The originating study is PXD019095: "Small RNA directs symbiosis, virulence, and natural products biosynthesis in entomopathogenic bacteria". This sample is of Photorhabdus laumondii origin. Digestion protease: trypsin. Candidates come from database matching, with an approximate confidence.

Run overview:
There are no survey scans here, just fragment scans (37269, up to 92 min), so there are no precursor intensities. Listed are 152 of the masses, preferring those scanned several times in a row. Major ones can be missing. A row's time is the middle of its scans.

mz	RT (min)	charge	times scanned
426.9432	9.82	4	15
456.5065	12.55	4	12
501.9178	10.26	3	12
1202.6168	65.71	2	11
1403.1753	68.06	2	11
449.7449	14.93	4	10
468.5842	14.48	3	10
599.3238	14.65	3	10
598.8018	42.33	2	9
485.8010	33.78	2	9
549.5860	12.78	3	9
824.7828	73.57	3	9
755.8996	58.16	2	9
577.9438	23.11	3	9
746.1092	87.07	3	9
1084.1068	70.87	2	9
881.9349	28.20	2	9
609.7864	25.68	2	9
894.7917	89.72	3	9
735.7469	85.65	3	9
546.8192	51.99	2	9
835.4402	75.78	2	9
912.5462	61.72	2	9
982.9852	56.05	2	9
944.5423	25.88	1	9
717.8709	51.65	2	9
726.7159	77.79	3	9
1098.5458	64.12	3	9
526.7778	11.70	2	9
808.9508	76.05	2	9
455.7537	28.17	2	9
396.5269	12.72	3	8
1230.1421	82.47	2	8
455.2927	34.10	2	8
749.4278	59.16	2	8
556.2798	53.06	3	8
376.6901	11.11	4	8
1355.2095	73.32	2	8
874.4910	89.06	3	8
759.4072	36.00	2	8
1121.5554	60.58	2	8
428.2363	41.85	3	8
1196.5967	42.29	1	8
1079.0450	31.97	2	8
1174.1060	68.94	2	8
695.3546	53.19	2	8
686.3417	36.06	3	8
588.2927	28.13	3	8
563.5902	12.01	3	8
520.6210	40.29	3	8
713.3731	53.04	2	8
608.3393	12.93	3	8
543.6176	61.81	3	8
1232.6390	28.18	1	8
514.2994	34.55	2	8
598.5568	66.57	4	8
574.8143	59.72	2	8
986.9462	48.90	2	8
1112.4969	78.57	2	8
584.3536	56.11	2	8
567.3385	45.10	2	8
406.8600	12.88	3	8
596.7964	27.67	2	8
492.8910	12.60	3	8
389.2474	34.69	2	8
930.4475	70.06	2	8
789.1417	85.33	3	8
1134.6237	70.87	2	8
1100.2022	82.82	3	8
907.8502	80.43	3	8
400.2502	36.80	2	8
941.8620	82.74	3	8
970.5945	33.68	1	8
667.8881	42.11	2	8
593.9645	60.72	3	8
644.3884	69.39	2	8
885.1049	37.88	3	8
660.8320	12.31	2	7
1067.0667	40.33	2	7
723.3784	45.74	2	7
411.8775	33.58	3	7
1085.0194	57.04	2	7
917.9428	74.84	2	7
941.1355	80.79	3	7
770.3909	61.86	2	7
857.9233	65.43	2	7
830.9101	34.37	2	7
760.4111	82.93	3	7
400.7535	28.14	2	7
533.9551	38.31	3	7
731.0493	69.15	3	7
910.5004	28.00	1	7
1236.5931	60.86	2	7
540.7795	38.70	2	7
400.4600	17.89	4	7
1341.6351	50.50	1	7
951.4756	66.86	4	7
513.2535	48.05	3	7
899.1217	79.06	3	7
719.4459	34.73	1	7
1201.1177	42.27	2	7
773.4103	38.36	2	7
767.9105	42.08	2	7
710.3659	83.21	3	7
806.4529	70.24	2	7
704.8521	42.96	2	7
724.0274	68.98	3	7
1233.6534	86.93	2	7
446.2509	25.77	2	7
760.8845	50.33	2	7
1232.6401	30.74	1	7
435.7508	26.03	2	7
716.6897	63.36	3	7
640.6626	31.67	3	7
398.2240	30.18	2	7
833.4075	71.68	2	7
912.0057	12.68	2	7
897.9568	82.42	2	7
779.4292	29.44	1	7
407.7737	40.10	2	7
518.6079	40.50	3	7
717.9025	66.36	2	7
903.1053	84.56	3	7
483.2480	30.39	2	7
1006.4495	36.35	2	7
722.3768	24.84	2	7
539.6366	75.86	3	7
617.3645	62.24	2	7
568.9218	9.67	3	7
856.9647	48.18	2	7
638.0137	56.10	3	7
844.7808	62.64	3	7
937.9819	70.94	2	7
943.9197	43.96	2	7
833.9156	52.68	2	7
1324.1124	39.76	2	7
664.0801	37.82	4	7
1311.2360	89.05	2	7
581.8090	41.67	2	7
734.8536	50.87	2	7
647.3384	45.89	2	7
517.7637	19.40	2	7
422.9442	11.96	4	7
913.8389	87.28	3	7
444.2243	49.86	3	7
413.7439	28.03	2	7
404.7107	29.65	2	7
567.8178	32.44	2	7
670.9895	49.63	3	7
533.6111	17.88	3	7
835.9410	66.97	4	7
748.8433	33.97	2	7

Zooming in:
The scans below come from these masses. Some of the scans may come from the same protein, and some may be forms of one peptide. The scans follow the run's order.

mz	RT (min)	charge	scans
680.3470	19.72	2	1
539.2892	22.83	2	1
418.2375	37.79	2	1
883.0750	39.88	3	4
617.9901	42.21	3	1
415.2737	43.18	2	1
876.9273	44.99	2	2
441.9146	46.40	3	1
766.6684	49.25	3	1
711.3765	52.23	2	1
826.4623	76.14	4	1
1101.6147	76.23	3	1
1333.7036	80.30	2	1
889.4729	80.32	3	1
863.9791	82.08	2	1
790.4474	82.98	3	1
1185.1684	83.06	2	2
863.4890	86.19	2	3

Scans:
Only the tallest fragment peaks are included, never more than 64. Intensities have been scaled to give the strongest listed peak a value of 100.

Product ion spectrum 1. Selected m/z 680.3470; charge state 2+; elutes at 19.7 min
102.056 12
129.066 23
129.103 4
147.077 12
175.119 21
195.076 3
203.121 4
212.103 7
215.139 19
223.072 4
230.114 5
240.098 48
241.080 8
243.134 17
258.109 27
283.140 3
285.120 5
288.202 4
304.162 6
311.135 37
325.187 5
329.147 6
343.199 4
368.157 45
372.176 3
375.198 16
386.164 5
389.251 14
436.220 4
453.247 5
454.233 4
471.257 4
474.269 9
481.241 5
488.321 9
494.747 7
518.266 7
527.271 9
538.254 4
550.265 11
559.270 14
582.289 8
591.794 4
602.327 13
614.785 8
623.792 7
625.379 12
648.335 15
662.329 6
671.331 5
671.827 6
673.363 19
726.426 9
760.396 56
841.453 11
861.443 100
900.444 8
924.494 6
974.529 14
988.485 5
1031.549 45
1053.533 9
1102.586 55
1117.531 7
Fragment annotation:
a1 102.06
internal AG 129.07
y1 175.12
internal LT 215.14
a2 230.11
b2-H2O 240.10
b2-NH3 241.08
b2 258.11
y2 304.16
b3-H2O 311.14
b3 329.15
internal AGLT 343.20
b4-H2O 368.16
y3 375.20
b4 386.16
y4 474.27
b5-H2O 481.24
b6-H2O 582.29
y5 602.33
prec-NH3++ 671.83
y6 673.36
y7 760.40
y8 861.44
y9 974.53
y10 1031.55
y11 1102.59
Peptide: EQAGLTSAQVAER
Assignment confidence: 0.99
Alternative assignments: none in contention
From: Helix-turn-helix domain-containing protein (GPY51_06910, A0A6L9JHF1)

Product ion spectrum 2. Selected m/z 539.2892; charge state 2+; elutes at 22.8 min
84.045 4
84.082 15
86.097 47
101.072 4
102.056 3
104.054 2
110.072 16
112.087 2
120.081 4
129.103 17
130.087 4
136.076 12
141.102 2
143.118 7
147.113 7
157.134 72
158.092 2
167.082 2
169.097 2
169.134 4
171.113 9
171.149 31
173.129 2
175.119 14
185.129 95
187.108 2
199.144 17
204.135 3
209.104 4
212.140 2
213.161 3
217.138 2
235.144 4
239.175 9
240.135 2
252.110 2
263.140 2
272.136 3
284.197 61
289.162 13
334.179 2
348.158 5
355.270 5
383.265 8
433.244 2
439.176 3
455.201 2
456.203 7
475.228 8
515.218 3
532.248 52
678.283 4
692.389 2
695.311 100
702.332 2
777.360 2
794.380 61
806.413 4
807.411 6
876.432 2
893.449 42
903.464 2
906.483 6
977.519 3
Fragment annotation:
imm E-H2O 84.05
imm L/I 86.10
imm E 102.06
imm R-NH3 112.09
imm Y 136.08
a2 157.13
y1-NH3 158.09
internal VV-CO 171.15
y1 175.12
b2 185.13
internal VV 199.14
internal IV 213.16
internal VY-CO 235.14
internal VY 263.14
y2-NH3 272.14
b3 284.20
y2 289.16
y6++ 348.16
a4 355.27
b4 383.27
y4 475.23
y5-NH3 515.22
y5 532.25
y6-NH3 678.28
y6 695.31
y7-NH3 777.36
y7 794.38
y8 893.45
b9 903.46
Peptide: AIVVYGGENR
Assignment confidence: 0.99
Alternative assignments: none in contention
From: CpmB protein (cpmB, Q8KM12)

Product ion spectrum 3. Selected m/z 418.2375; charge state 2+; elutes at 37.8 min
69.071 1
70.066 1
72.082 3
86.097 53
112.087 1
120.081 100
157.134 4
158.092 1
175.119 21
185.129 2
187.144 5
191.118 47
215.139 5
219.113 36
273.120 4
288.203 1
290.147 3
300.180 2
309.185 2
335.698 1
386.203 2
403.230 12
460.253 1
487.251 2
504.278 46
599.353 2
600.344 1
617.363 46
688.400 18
Fragment annotation:
imm L/I 86.10
imm R-NH3 112.09
imm F 120.08
internal AI-CO 157.13
y1-NH3 158.09
y1 175.12
internal AI 185.13
internal IT-CO 187.14
a2 191.12
internal IT 215.14
b2 219.11
y2-NH3 273.12
y2 290.15
y5-H2O++ 300.18
y5++ 309.19
y6-H2O++ 335.70
y3-NH3 386.20
y3 403.23
y4-NH3 487.25
y4 504.28
y5-H2O 599.35
y5 617.36
y6 688.40
Peptide: FAITLDR
Assignment confidence: 0.99
Alternative assignments: none in contention
From: HD domain-containing protein (GPY51_05020, A0A6L9JG48)

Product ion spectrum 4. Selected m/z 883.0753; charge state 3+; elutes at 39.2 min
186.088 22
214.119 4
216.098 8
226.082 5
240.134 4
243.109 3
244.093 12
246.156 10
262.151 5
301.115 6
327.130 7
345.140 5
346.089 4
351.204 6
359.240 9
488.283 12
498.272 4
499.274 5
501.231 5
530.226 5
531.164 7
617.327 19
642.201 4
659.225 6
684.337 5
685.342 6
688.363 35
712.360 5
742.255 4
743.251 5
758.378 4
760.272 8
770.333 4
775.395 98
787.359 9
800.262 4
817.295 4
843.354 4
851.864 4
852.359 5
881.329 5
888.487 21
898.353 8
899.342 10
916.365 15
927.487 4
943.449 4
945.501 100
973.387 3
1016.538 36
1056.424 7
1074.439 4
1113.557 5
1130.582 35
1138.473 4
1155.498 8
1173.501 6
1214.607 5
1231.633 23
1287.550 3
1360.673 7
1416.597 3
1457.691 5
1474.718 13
Fragment annotation: none made
Peptide: no reliable match

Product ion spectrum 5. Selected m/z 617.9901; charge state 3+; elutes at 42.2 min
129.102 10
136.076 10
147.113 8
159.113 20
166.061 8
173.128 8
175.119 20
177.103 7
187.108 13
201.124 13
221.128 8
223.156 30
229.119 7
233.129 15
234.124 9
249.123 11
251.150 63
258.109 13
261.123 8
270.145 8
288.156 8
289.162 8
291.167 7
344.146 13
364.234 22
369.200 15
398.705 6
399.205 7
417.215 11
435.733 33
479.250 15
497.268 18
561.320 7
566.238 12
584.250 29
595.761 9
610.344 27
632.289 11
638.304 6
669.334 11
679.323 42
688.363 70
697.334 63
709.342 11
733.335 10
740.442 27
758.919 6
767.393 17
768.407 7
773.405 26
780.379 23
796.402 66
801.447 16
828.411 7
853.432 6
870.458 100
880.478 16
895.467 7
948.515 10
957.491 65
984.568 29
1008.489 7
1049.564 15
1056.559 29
Fragment annotation:
imm Y 136.08
internal SI-CO 173.13
y1 175.12
internal SI 201.12
a2 223.16
internal PY-CO 233.13
b2 251.15
internal PY 261.12
y3 369.20
b7++ 398.71
y7++ 435.73
y8++ 479.25
b5-H2O 566.24
b5 584.25
y5 610.34
a6 669.33
b6-H2O 679.32
b6 697.33
a7 768.41
y6 773.41
b7 796.40
y7-NH3 853.43
y7 870.46
b8 895.47
y8 957.49
y9 1056.56
Peptide: HIMDSIVVSPYLQGHR
Assignment confidence: 0.99
Alternative assignments: none in contention
From: Ribosomal RNA small subunit methyltransferase G (rsmG, Q7NA87)
Likely interfering peptide: SVTFLPTSEVR (2+, m/z 618.34): b2 187.11, b3 288.16, y6 688.36, y7 801.45, y8 948.52, y9 1049.56

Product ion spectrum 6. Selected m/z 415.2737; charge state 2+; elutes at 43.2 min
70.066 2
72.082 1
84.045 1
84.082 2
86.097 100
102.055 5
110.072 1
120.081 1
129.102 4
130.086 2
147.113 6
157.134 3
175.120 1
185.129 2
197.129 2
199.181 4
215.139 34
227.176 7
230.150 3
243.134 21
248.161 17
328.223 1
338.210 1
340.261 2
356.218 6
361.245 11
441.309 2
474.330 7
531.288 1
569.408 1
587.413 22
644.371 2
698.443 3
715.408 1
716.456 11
Fragment annotation:
imm E-H2O 84.05
imm K-NH3 84.08
imm L/I 86.10
imm E 102.06
y1-H2O 129.10
y1-NH3 130.09
y1 147.11
internal LL-CO 199.18
a2 215.14
internal LL 227.18
y2-H2O 230.15
b2 243.13
y2 248.16
a3 328.22
b3-H2O 338.21
internal LLL 340.26
b3 356.22
y3 361.25
internal LLLT 441.31
y4 474.33
y5-H2O 569.41
y5 587.41
y6-H2O 698.44
y6 716.46
Peptide: LELLLTK
Assignment confidence: 0.99
Alternative assignments: none in contention
From: Ribosomal RNA small subunit methyltransferase G (rsmG, Q7NA87)

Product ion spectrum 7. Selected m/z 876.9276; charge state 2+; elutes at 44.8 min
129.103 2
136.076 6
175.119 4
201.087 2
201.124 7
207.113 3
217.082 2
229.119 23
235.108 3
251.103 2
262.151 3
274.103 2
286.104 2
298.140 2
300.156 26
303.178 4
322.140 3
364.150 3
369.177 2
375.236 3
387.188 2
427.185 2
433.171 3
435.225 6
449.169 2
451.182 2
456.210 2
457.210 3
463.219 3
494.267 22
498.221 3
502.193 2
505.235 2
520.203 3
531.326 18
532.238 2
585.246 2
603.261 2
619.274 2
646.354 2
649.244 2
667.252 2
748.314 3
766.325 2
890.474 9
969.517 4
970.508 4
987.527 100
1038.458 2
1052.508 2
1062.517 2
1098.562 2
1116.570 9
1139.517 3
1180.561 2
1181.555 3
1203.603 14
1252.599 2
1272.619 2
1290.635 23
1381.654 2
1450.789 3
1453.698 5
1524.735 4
Fragment annotation:
imm Y 136.08
y1 175.12
internal EA 201.09
a2 201.12
internal AY-CO 207.11
internal SE 217.08
b2 229.12
internal AY 235.11
internal YS 251.10
y2 262.15
b3 300.16
internal AYS 322.14
internal EAY 364.15
y3 375.24
a4 435.23
internal EAYS 451.18
internal PPFD 457.21
b4 463.22
y9++ 494.27
y5 531.33
b5-H2O 532.24
b6-H2O 619.27
y6 646.35
b7-H2O 748.31
b7 766.33
y8 890.47
y9-H2O 969.52
y9-NH3 970.51
y9 987.53
y10-H2O 1098.56
y10 1116.57
y11 1203.60
y12-H2O 1272.62
y12 1290.64
y13 1453.70
y14 1524.74
Peptide: VEAYSSEPPFDGVISR
Assignment confidence: 0.99
Alternative assignments: none in contention
From: Ribosomal RNA small subunit methyltransferase G (rsmG, Q7NA87)

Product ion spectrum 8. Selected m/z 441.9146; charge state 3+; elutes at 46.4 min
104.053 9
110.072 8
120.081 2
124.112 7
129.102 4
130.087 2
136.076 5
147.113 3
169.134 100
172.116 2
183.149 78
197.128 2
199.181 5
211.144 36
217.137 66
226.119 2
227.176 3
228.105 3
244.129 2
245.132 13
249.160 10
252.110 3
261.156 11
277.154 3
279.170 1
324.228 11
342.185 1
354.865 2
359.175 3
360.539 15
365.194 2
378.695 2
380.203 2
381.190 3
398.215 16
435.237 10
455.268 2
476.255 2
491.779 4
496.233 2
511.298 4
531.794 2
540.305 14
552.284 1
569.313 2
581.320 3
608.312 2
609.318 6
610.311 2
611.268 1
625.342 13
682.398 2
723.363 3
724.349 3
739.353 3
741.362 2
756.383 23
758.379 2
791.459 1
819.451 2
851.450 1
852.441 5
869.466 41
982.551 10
Fragment annotation:
imm M 104.05
imm H 110.07
y1-H2O 129.10
y1-NH3 130.09
y1 147.11
internal PI-CO 183.15
internal IL-CO 199.18
internal PI 211.14
a2 217.14
internal IL 227.18
y2-NH3 244.13
b2 245.13
internal HN 252.11
y2 261.16
internal PIL 324.23
b3 342.19
internal LMN 359.18
y9+++ 360.54
internal NLH 365.19
y6++ 378.70
y3-H2O 380.20
y3-NH3 381.19
y3 398.22
y7++ 435.24
b4 455.27
y8++ 491.78
internal MNLH 496.23
y4 511.30
y9-NH3++ 531.79
y9++ 540.31
internal PILMN 569.31
y5-NH3 608.31
y5 625.34
internal PILMNL 682.40
y6-NH3 739.35
y6 756.38
y7-NH3 852.44
y7 869.47
y8 982.55
Peptide: LMPILMNLHNK
Assignment confidence: 0.99
Alternative assignments: none in contention
From: HD domain-containing protein (GPY51_05020, A0A6L9JG48)

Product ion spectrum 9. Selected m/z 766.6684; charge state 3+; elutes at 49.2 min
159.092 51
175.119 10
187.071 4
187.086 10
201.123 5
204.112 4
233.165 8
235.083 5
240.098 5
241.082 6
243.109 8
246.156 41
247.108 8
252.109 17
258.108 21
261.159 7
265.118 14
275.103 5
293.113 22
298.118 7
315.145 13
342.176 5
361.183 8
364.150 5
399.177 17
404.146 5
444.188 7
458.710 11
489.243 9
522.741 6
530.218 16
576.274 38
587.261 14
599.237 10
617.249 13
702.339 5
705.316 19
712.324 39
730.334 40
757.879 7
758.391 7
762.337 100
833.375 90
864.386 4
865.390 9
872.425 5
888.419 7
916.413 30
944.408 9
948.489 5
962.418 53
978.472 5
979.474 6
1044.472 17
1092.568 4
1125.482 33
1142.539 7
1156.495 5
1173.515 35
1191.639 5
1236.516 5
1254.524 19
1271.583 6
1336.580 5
Fragment annotation:
imm W 159.09
y1 175.12
internal GE 187.07
internal SL 201.12
b2-NH3 235.08
internal QE-H2O 240.10
y2 246.16
b2 252.11
internal QE 258.11
internal EY-CO 265.12
internal EY-H2O 275.10
internal EY 293.11
internal WQ 315.15
y3 361.18
internal YEA 364.15
b3 399.18
internal WQE 444.19
b7++ 458.71
y4 489.24
b8++ 522.74
b4 530.22
y5 576.27
b9++ 587.26
b5-H2O 599.24
b5 617.25
a6 702.34
y6 705.32
b6-H2O 712.32
b6 730.33
y7 762.34
y8 833.38
a7 888.42
b7 916.41
y9-H2O 944.41
y9 962.42
b8 1044.47
y10 1125.48
b9-NH3 1156.50
b9 1173.52
y11-H2O 1236.52
y11 1254.52
b10 1336.58
Peptide: NHFMSLWQEYEAGESQDAR
Assignment confidence: 0.99
Alternative assignments: none in contention
From: HD domain-containing protein (GPY51_05020, A0A6L9JG48)

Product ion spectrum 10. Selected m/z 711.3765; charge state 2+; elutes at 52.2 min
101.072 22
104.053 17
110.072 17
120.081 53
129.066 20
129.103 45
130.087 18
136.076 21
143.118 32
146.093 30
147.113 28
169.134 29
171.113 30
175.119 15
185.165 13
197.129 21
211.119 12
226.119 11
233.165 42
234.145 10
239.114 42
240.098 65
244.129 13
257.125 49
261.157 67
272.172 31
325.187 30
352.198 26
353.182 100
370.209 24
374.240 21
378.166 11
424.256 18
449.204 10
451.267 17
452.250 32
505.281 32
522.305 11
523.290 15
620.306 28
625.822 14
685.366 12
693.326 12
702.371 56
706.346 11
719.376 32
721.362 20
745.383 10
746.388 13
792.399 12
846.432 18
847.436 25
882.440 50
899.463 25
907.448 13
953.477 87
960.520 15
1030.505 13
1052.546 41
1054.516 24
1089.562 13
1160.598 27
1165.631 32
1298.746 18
Fragment annotation:
a1 101.07
imm M 104.05
y1-H2O 129.10
y1-NH3 130.09
imm Y 136.08
internal VA-CO 143.12
y1 147.11
internal VA 171.11
b2-H2O 239.11
b2-NH3 240.10
y2-NH3 244.13
b2 257.13
y2 261.16
b3-H2O 352.20
b3-NH3 353.18
b3 370.21
y3 374.24
internal YVD 378.17
internal AYVD 449.20
b4-H2O 451.27
b4-NH3 452.25
y4 505.28
b5-H2O 522.31
b5-NH3 523.29
y5 620.31
b6-H2O 685.37
prec-H2O++ 702.37
y6 719.38
y7 882.44
b8-H2O 899.46
y8 953.48
b9-H2O 1030.51
y9 1052.55
y10 1165.63
Peptide: QQLVAYVDMLNK
Assignment confidence: 0.99
Alternative assignments: none in contention
From: Ribosomal RNA small subunit methyltransferase G (rsmG, Q7NA87)

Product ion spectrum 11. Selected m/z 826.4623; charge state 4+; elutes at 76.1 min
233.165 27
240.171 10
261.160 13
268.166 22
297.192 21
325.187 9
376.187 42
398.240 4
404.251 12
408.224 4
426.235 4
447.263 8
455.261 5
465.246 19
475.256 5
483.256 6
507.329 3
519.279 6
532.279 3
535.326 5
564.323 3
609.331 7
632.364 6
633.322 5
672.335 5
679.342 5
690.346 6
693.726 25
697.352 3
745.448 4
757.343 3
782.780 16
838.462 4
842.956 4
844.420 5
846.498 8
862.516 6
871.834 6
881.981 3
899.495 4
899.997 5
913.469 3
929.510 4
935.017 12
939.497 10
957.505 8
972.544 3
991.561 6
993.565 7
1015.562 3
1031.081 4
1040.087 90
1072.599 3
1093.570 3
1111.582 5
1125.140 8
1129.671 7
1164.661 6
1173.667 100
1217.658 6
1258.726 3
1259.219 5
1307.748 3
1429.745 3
Fragment annotation:
a2 233.17
b2 261.16
internal PGL 268.17
internal GPGL 325.19
b3 376.19
y4 404.25
a4 447.26
b4 475.26
y5 519.28
b5 532.28
internal PGLPGI 535.33
y11++ 609.33
y6 632.36
b6 633.32
b7-H2O 672.34
b7 690.35
y19+++ 693.73
y7 745.45
y22+++ 782.78
y15++ 842.96
b9 844.42
y8 846.50
y25+++ 871.83
y16++ 899.50
y16++ iso1 900.00
a10 929.51
y17++ 935.02
b10-H2O 939.50
b10 957.51
y18++ 991.56
y9 993.57
y19-H2O++ 1031.08
y19++ 1040.09
b12-H2O 1093.57
b12 1111.58
y21++ 1125.14
y22-H2O++ 1164.66
y22++ 1173.67
y11 1217.66
y24++ 1258.73
y24++ iso1 1259.22
y13 1429.75
Peptide: FIDVGTGPGLPGIPLAIVRPDSHFTLLDSLGK
Assignment confidence: 0.99
Alternative assignments: none in contention
From: Ribosomal RNA small subunit methyltransferase G (rsmG, Q7NA87)

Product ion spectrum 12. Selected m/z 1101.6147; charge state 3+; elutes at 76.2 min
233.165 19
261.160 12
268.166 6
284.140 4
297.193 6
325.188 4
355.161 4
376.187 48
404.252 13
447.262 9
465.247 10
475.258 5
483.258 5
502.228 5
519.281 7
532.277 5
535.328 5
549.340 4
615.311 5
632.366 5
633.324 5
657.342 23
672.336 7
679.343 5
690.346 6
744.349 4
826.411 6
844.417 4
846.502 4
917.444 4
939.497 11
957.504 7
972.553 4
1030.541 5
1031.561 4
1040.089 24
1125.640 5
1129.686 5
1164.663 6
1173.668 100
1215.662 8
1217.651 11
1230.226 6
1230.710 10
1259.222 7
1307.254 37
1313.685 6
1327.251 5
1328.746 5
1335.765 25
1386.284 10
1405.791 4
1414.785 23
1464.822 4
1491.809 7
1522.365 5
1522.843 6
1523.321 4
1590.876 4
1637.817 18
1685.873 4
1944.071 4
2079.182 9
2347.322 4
Same neutral mass as scan 11, in a different charge state and at about the same time. The peaks in common include that scan's b10, y4, y5, y6, y8, y11, y19++ and y22++.
Fragment annotation:
a2 233.17
b2 261.16
internal PGL 268.17
internal GPGL 325.19
b3 376.19
y4 404.25
a4 447.26
b4 475.26
y5 519.28
b5 532.28
internal PGLPGI 535.33
internal PGIPLA 549.34
b6-H2O 615.31
y6 632.37
b6 633.32
b7-H2O 672.34
b7 690.35
b9-H2O 826.41
b9 844.42
y8 846.50
b10-H2O 939.50
b10 957.50
y19-NH3++ 1031.56
y19++ 1040.09
y22-H2O++ 1164.66
y22++ 1173.67
y11 1217.65
y23++ 1230.23
y23++ iso1 1230.71
y25++ 1307.25
b26-H2O++ 1327.25
y26++ 1335.77
y27++ 1386.28
y28-H2O++ 1405.79
y28++ 1414.79
y19 2079.18
Peptide: FIDVGTGPGLPGIPLAIVRPDSHFTLLDSLGK
Assignment confidence: 0.90
Alternative assignments: none in contention
From: Ribosomal RNA small subunit methyltransferase G (rsmG, Q7NA87)

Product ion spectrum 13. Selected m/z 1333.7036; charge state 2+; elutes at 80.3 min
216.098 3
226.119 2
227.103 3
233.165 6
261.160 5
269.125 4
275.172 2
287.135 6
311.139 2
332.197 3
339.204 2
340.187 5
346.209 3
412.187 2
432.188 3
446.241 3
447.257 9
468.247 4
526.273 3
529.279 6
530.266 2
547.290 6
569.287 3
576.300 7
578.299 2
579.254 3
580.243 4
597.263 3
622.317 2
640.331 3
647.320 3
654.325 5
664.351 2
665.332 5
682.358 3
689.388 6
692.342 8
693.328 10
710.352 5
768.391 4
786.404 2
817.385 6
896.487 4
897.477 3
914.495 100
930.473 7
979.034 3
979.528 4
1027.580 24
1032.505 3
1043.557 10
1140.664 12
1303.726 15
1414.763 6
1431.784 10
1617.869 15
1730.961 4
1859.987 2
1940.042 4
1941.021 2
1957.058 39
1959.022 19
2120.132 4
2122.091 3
Fragment annotation:
internal NT 216.10
internal PQ 226.12
internal PE 227.10
a2 233.17
b2 261.16
internal ANT-H2O 269.13
y2 275.17
internal ANT 287.14
b3 332.20
internal LPQ 339.20
internal PEL 340.19
y3 346.21
b4 446.24
y4 447.26
internal PQLE 468.25
internal PELW 526.27
b5-H2O 529.28
b5-NH3 530.27
b5 547.29
internal PQLET 569.29
y5 576.30
internal PQLETA 640.33
internal PELWQ 654.33
a6 682.36
y6 689.39
b6-H2O 692.34
b6-NH3 693.33
b6 710.35
internal PELWQY 817.39
y8-H2O 896.49
y8-NH3 897.48
y8 914.50
y16++ 979.03
y16++ iso1 979.53
y9 1027.58
b9-NH3 1032.51
y10 1140.66
y11 1303.73
y12-NH3 1414.76
y12 1431.78
y13 1617.87
y14 1730.96
y15 1859.99
y16 1957.06
Peptide: FIANTYPELWQYLLPQLETAQK
Assignment confidence: 0.99
Alternative assignments: none in contention
From: HD domain-containing protein (GPY51_05020, A0A6L9JG48)

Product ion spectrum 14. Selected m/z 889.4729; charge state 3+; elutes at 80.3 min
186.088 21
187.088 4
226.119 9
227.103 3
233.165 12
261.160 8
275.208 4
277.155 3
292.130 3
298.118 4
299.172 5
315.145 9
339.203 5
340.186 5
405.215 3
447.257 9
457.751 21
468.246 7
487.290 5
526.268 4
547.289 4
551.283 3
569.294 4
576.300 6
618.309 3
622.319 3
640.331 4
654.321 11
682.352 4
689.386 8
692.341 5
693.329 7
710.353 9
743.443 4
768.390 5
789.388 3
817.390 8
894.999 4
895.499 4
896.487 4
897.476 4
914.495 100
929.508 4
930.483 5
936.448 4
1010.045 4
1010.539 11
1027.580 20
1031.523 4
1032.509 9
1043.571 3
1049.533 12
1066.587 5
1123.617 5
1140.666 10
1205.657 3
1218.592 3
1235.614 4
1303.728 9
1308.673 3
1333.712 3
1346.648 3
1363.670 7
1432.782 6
The same neutral mass as scan 13, at another charge and at about the same time. The peaks in common include that scan's b6, y4, y5, y6, y8, y9, y10 and y11.
Fragment annotation:
internal PQ 226.12
internal PE 227.10
a2 233.17
b2 261.16
internal YL 277.16
internal QY 292.13
internal WQ 315.15
internal LPQ 339.20
internal PEL 340.19
internal QYL 405.22
y4 447.26
y8++ 457.75
internal PQLE 468.25
internal PELW 526.27
b5 547.29
internal PQLET 569.29
y5 576.30
internal PQLETA 640.33
internal PELWQ 654.32
a6 682.35
y6 689.39
b6-H2O 692.34
b6-NH3 693.33
b6 710.35
b7-H2O 789.39
internal PELWQY 817.39
y8-H2O 896.49
y8-NH3 897.48
y8 914.50
b8 936.45
y9 1027.58
b9-H2O 1031.52
b9-NH3 1032.51
b9 1049.53
y10 1140.67
b10-NH3 1218.59
b10 1235.61
y11 1303.73
b11-NH3 1346.65
b11 1363.67
Peptide: FIANTYPELWQYLLPQLETAQK
Assignment confidence: 0.90
Alternative assignments: none in contention
From: HD domain-containing protein (GPY51_05020, A0A6L9JG48)
Likely interfering peptide: GQIPTLLLDNNEILTEGSVIVQYIADQKPDKK (4+, m/z 888.99): b2 186.09, y2 275.21, b3 299.17, y4 487.29, y6 743.44, y8 929.51, y10 1205.66, b12 1308.67, y11 1333.71, y12 1432.78

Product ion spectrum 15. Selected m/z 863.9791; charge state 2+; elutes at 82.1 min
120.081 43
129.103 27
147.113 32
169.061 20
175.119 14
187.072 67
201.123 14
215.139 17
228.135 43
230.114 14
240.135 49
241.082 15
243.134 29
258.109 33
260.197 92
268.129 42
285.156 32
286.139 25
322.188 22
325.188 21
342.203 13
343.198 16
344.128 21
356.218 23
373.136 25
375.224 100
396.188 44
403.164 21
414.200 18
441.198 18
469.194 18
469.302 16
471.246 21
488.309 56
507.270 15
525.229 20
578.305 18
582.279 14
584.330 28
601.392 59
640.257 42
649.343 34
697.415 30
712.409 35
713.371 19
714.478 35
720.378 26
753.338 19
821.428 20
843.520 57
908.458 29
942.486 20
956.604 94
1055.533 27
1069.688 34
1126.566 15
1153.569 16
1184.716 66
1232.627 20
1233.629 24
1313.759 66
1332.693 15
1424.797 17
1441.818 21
Fragment annotation:
y1-H2O 129.10
y1 147.11
b2-H2O 169.06
b2 187.07
internal LE-CO 215.14
internal VQ 228.14
internal QE-CO 230.11
internal LE 243.13
internal QE 258.11
y2 260.20
b3-H2O 268.13
internal GVQ 285.16
b3 286.14
internal DIL 342.20
internal ILE 356.22
internal QED 373.14
y3 375.22
b4-H2O 396.19
b4 414.20
internal ILEI 469.30
internal EDIL 471.25
y4 488.31
b5-H2O 525.23
y5 601.39
b6-H2O 640.26
y12-H2O++ 712.41
y6 714.48
b7-H2O 753.34
y7 843.52
y8 956.60
y9 1069.69
b10 1126.57
y10 1184.72
y11 1313.76
y12-NH3 1424.80
y12 1441.82
Peptide: EGVQEDILEILLN(+0.98)LK
Assignment confidence: 0.99
Alternative assignments: none in contention
From: DNA-directed RNA polymerase subunit alpha (rpoA, Q7MYH5)

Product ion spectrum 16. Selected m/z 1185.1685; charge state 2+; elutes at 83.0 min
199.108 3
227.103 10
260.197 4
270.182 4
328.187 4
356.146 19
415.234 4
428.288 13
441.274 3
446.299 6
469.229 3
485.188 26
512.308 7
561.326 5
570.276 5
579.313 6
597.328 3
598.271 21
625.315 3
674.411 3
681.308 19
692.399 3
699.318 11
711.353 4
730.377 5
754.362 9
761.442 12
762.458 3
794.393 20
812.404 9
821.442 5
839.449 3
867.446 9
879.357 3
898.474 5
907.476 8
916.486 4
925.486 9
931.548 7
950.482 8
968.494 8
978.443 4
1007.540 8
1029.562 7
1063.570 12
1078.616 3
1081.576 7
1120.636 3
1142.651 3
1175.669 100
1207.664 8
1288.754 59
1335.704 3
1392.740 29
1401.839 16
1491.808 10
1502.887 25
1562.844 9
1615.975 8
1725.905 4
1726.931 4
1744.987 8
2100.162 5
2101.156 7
Fragment annotation:
internal PE-CO 199.11
internal PE 227.10
y2 260.20
b3 270.18
internal PEE 356.15
internal LPFG 415.23
y4-H2O 428.29
y4 446.30
internal LPEE 469.23
internal PEEE 485.19
y5 561.33
a6 597.33
internal PEEEL 598.27
b6 625.32
y6 674.41
internal PEEELT 699.32
b7 754.36
y7 761.44
y7 iso1 762.46
a8 839.45
b8 867.45
y9 931.55
b9-H2O 950.48
b9 968.49
b10-H2O 1063.57
y10 1078.62
b10 1081.58
y11 1175.67
y12 1288.75
y13 1401.84
y14 1502.89
y15 1615.98
y19 2100.16
y19 iso1 2101.16
Peptide: GVLPEEELTILPFGISIDSVIK
Assignment confidence: 0.99
Alternative assignments: none in contention
From: Ribosomal RNA small subunit methyltransferase G (rsmG, Q7NA87)
Likely interfering peptide: LSEGEEYAVGQSISVEIFADVK (2+, m/z 1185.60): y5 579.31, y6 692.40, y7 821.44, b9 978.44, y9 1007.54, y10 1120.64, y11 1207.66, y12 1335.70, y13 1392.74, y14 1491.81, y15 1562.84, y16 1725.91

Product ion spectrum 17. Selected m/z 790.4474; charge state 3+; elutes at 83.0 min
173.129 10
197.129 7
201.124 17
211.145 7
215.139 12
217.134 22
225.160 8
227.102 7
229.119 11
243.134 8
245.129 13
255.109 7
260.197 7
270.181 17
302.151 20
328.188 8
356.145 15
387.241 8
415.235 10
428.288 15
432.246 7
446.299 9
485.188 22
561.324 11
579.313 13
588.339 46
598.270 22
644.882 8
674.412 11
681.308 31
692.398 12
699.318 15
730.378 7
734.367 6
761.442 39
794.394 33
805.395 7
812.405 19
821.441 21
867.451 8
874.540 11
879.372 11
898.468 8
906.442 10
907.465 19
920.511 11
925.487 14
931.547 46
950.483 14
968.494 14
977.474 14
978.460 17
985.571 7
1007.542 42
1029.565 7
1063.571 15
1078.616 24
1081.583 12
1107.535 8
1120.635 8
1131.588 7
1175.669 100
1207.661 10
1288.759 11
The same neutral mass as scan 16, in a different charge state and at about the same time. Recurring here: scan 16's y4, y5, y6, y7, y9, y10, y11 and y12.
Fragment annotation:
internal LP 211.15
y4-NH3++ 215.14
internal PF-CO 217.13
internal PE 227.10
internal ID 229.12
internal EL 243.13
internal PF 245.13
y2 260.20
b3 270.18
internal PFG 302.15
internal PEE 356.15
internal LPFG 415.24
y4-H2O 428.29
y4 446.30
internal PEEE 485.19
y5 561.32
y11++ 588.34
internal PEEEL 598.27
y12++ 644.88
y6 674.41
internal PEEELT 699.32
y7 761.44
b8 867.45
y9 931.55
b9-H2O 950.48
b9 968.49
b10-H2O 1063.57
y10 1078.62
b10 1081.58
y11 1175.67
y12 1288.76
Peptide: GVLPEEELTILPFGISIDSVIK
Assignment confidence: 0.99
Alternative assignments: none in contention
From: Ribosomal RNA small subunit methyltransferase G (rsmG, Q7NA87)
Likely interfering peptide: LSEGEEYAVGQSISVEIFADVK (3+, m/z 790.73): b2 201.12, y4 432.25, y5 579.31, y6 692.40, y7 821.44, b8 879.37, y8 920.51, y9 1007.54, y10 1120.64, y11 1207.66

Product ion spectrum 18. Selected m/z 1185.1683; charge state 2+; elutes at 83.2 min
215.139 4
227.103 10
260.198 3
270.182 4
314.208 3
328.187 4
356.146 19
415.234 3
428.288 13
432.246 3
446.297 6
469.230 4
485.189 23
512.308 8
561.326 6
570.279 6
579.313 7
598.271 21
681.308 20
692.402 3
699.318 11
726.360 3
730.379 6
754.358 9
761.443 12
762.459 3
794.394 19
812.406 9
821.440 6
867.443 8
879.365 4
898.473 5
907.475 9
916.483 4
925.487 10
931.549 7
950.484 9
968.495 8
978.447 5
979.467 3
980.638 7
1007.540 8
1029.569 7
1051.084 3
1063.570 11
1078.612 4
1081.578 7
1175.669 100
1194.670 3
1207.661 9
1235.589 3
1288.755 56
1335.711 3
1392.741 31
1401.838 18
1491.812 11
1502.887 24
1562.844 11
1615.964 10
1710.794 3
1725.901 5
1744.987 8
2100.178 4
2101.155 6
The same precursor as scan 16 and at about the same time. Recurring here: scan 16's y7, y9, y10, y11, y12, y13, y14 and y15.
Fragment annotation:
internal LT 215.14
internal PE 227.10
y2 260.20
b3 270.18
internal ISI 314.21
internal PEE 356.15
internal LPFG 415.23
y4-H2O 428.29
y4 446.30
internal LPEE 469.23
internal PEEE 485.19
y5 561.33
internal PEEEL 598.27
internal PEEELT 699.32
a7 726.36
b7 754.36
y7 761.44
b8 867.44
y9 931.55
b9-H2O 950.48
b9 968.50
b10-H2O 1063.57
y10 1078.61
b10 1081.58
y11 1175.67
b11 1194.67
y12 1288.76
y13 1401.84
y14 1502.89
y15 1615.96
Peptide: GVLPEEELTILPFGISIDSVIK
Assignment confidence: 0.99
Alternative assignments: none in contention
From: Ribosomal RNA small subunit methyltransferase G (rsmG, Q7NA87)
Likely interfering peptide: LSEGEEYAVGQSISVEIFADVK (2+, m/z 1185.59): y4 432.25, y5 579.31, y6 692.40, y7 821.44, b8 879.37, b9 978.45, y9 1007.54, y11 1207.66, y12 1335.71, y13 1392.74, y14 1491.81, y15 1562.84, y16 1725.90

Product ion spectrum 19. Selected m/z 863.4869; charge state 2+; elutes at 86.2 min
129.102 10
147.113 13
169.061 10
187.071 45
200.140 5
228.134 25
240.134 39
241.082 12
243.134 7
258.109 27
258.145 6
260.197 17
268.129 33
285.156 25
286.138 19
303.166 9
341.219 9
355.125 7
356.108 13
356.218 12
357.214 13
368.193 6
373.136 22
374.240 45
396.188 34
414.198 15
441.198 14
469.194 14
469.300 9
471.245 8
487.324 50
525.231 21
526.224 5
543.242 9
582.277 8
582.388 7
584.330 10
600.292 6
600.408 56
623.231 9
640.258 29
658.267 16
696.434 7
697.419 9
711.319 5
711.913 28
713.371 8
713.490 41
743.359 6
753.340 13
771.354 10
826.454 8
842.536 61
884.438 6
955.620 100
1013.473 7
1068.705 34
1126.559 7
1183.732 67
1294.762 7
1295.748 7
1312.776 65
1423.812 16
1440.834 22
Against scan 15, the neutral mass is about 0.98 Da lighter. The peaks in common include scan 15's b2, b3, b4, b10, y1 and y2. Moved by the same mass: that scan's y3 to 374.24, y4 to 487.32, y5 to 600.41, y6 to 713.49, y7 to 842.54.
Fragment annotation:
y1-H2O 129.10
y1 147.11
b2-H2O 169.06
b2 187.07
internal VQ-CO 200.14
internal VQ 228.13
internal LE 243.13
internal QE 258.11
a3 258.15
y2 260.20
b3-H2O 268.13
internal GVQ 285.16
b3 286.14
internal LLN 341.22
internal QED-H2O 355.13
internal ILE 356.22
y3-NH3 357.21
internal QED 373.14
y3 374.24
b4-H2O 396.19
b4 414.20
internal ILEI 469.30
internal EDIL 471.25
y4 487.32
b5-H2O 525.23
b5 543.24
y5 600.41
b6-H2O 640.26
b6 658.27
y12-H2O++ 711.91
y6 713.49
a7 743.36
b7-H2O 753.34
b7 771.35
y7 842.54
b8 884.44
y8 955.62
b9 1013.47
y9 1068.71
b10 1126.56
y10 1183.73
y11-H2O 1294.76
y11-NH3 1295.75
y11 1312.78
y12-NH3 1423.81
y12 1440.83
Peptide: EGVQEDILEILLNLK
Assignment confidence: 0.99
Alternative assignments: none in contention
From: DNA-directed RNA polymerase subunit alpha (rpoA, Q7MYH5)

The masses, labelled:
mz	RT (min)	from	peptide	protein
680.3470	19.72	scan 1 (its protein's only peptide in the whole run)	EQAGLTSAQVAER	Helix-turn-helix domain-containing protein (A0A6L9JHF1) (rests on one peptide)
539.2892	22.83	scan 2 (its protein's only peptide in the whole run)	AIVVYGGENR	cpmB (rests on one peptide)
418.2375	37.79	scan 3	FAITLDR	HD domain-containing protein (A0A6L9JG48)
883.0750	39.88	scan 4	no label	-
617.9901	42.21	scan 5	HIMDSIVVSPYLQGHR	rsmG
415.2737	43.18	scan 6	LELLLTK	rsmG
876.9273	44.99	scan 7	VEAYSSEPPFDGVISR	rsmG
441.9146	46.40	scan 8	LMPILMNLHNK	HD domain-containing protein (A0A6L9JG48)
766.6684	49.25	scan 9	NHFMSLWQEYEAGESQDAR	HD domain-containing protein (A0A6L9JG48)
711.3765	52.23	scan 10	QQLVAYVDMLNK	rsmG
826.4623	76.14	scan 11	FIDVGTGPGLPGIPLAIVRPDSHFTLLDSLGK	rsmG
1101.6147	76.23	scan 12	FIDVGTGPGLPGIPLAIVRPDSHFTLLDSLGK	rsmG
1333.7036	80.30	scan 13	FIANTYPELWQYLLPQLETAQK	HD domain-containing protein (A0A6L9JG48)
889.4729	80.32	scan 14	FIANTYPELWQYLLPQLETAQK	HD domain-containing protein (A0A6L9JG48)
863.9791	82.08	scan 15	EGVQEDILEILLN(+0.98)LK	rpoA
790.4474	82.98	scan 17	GVLPEEELTILPFGISIDSVIK	rsmG
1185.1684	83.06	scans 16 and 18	GVLPEEELTILPFGISIDSVIK	rsmG
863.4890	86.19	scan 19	EGVQEDILEILLNLK	rpoA

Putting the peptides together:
- Scans 3, 8, 9, 13 and 14: 4 peptides of HD domain-containing protein (GPY51_05020, A0A6L9JG48). These scans cover residues 119-155 and 175-196 of its 201 residues.
- Scans 5, 6, 7, 10, 11, 12, 16, 17 and 18: 6 peptides of Ribosomal RNA small subunit methyltransferase G (rsmG, Q7NA87). These scans cover residues 5-11, 22-33, 53-100, 124-139 and 167-188 of its 206 residues.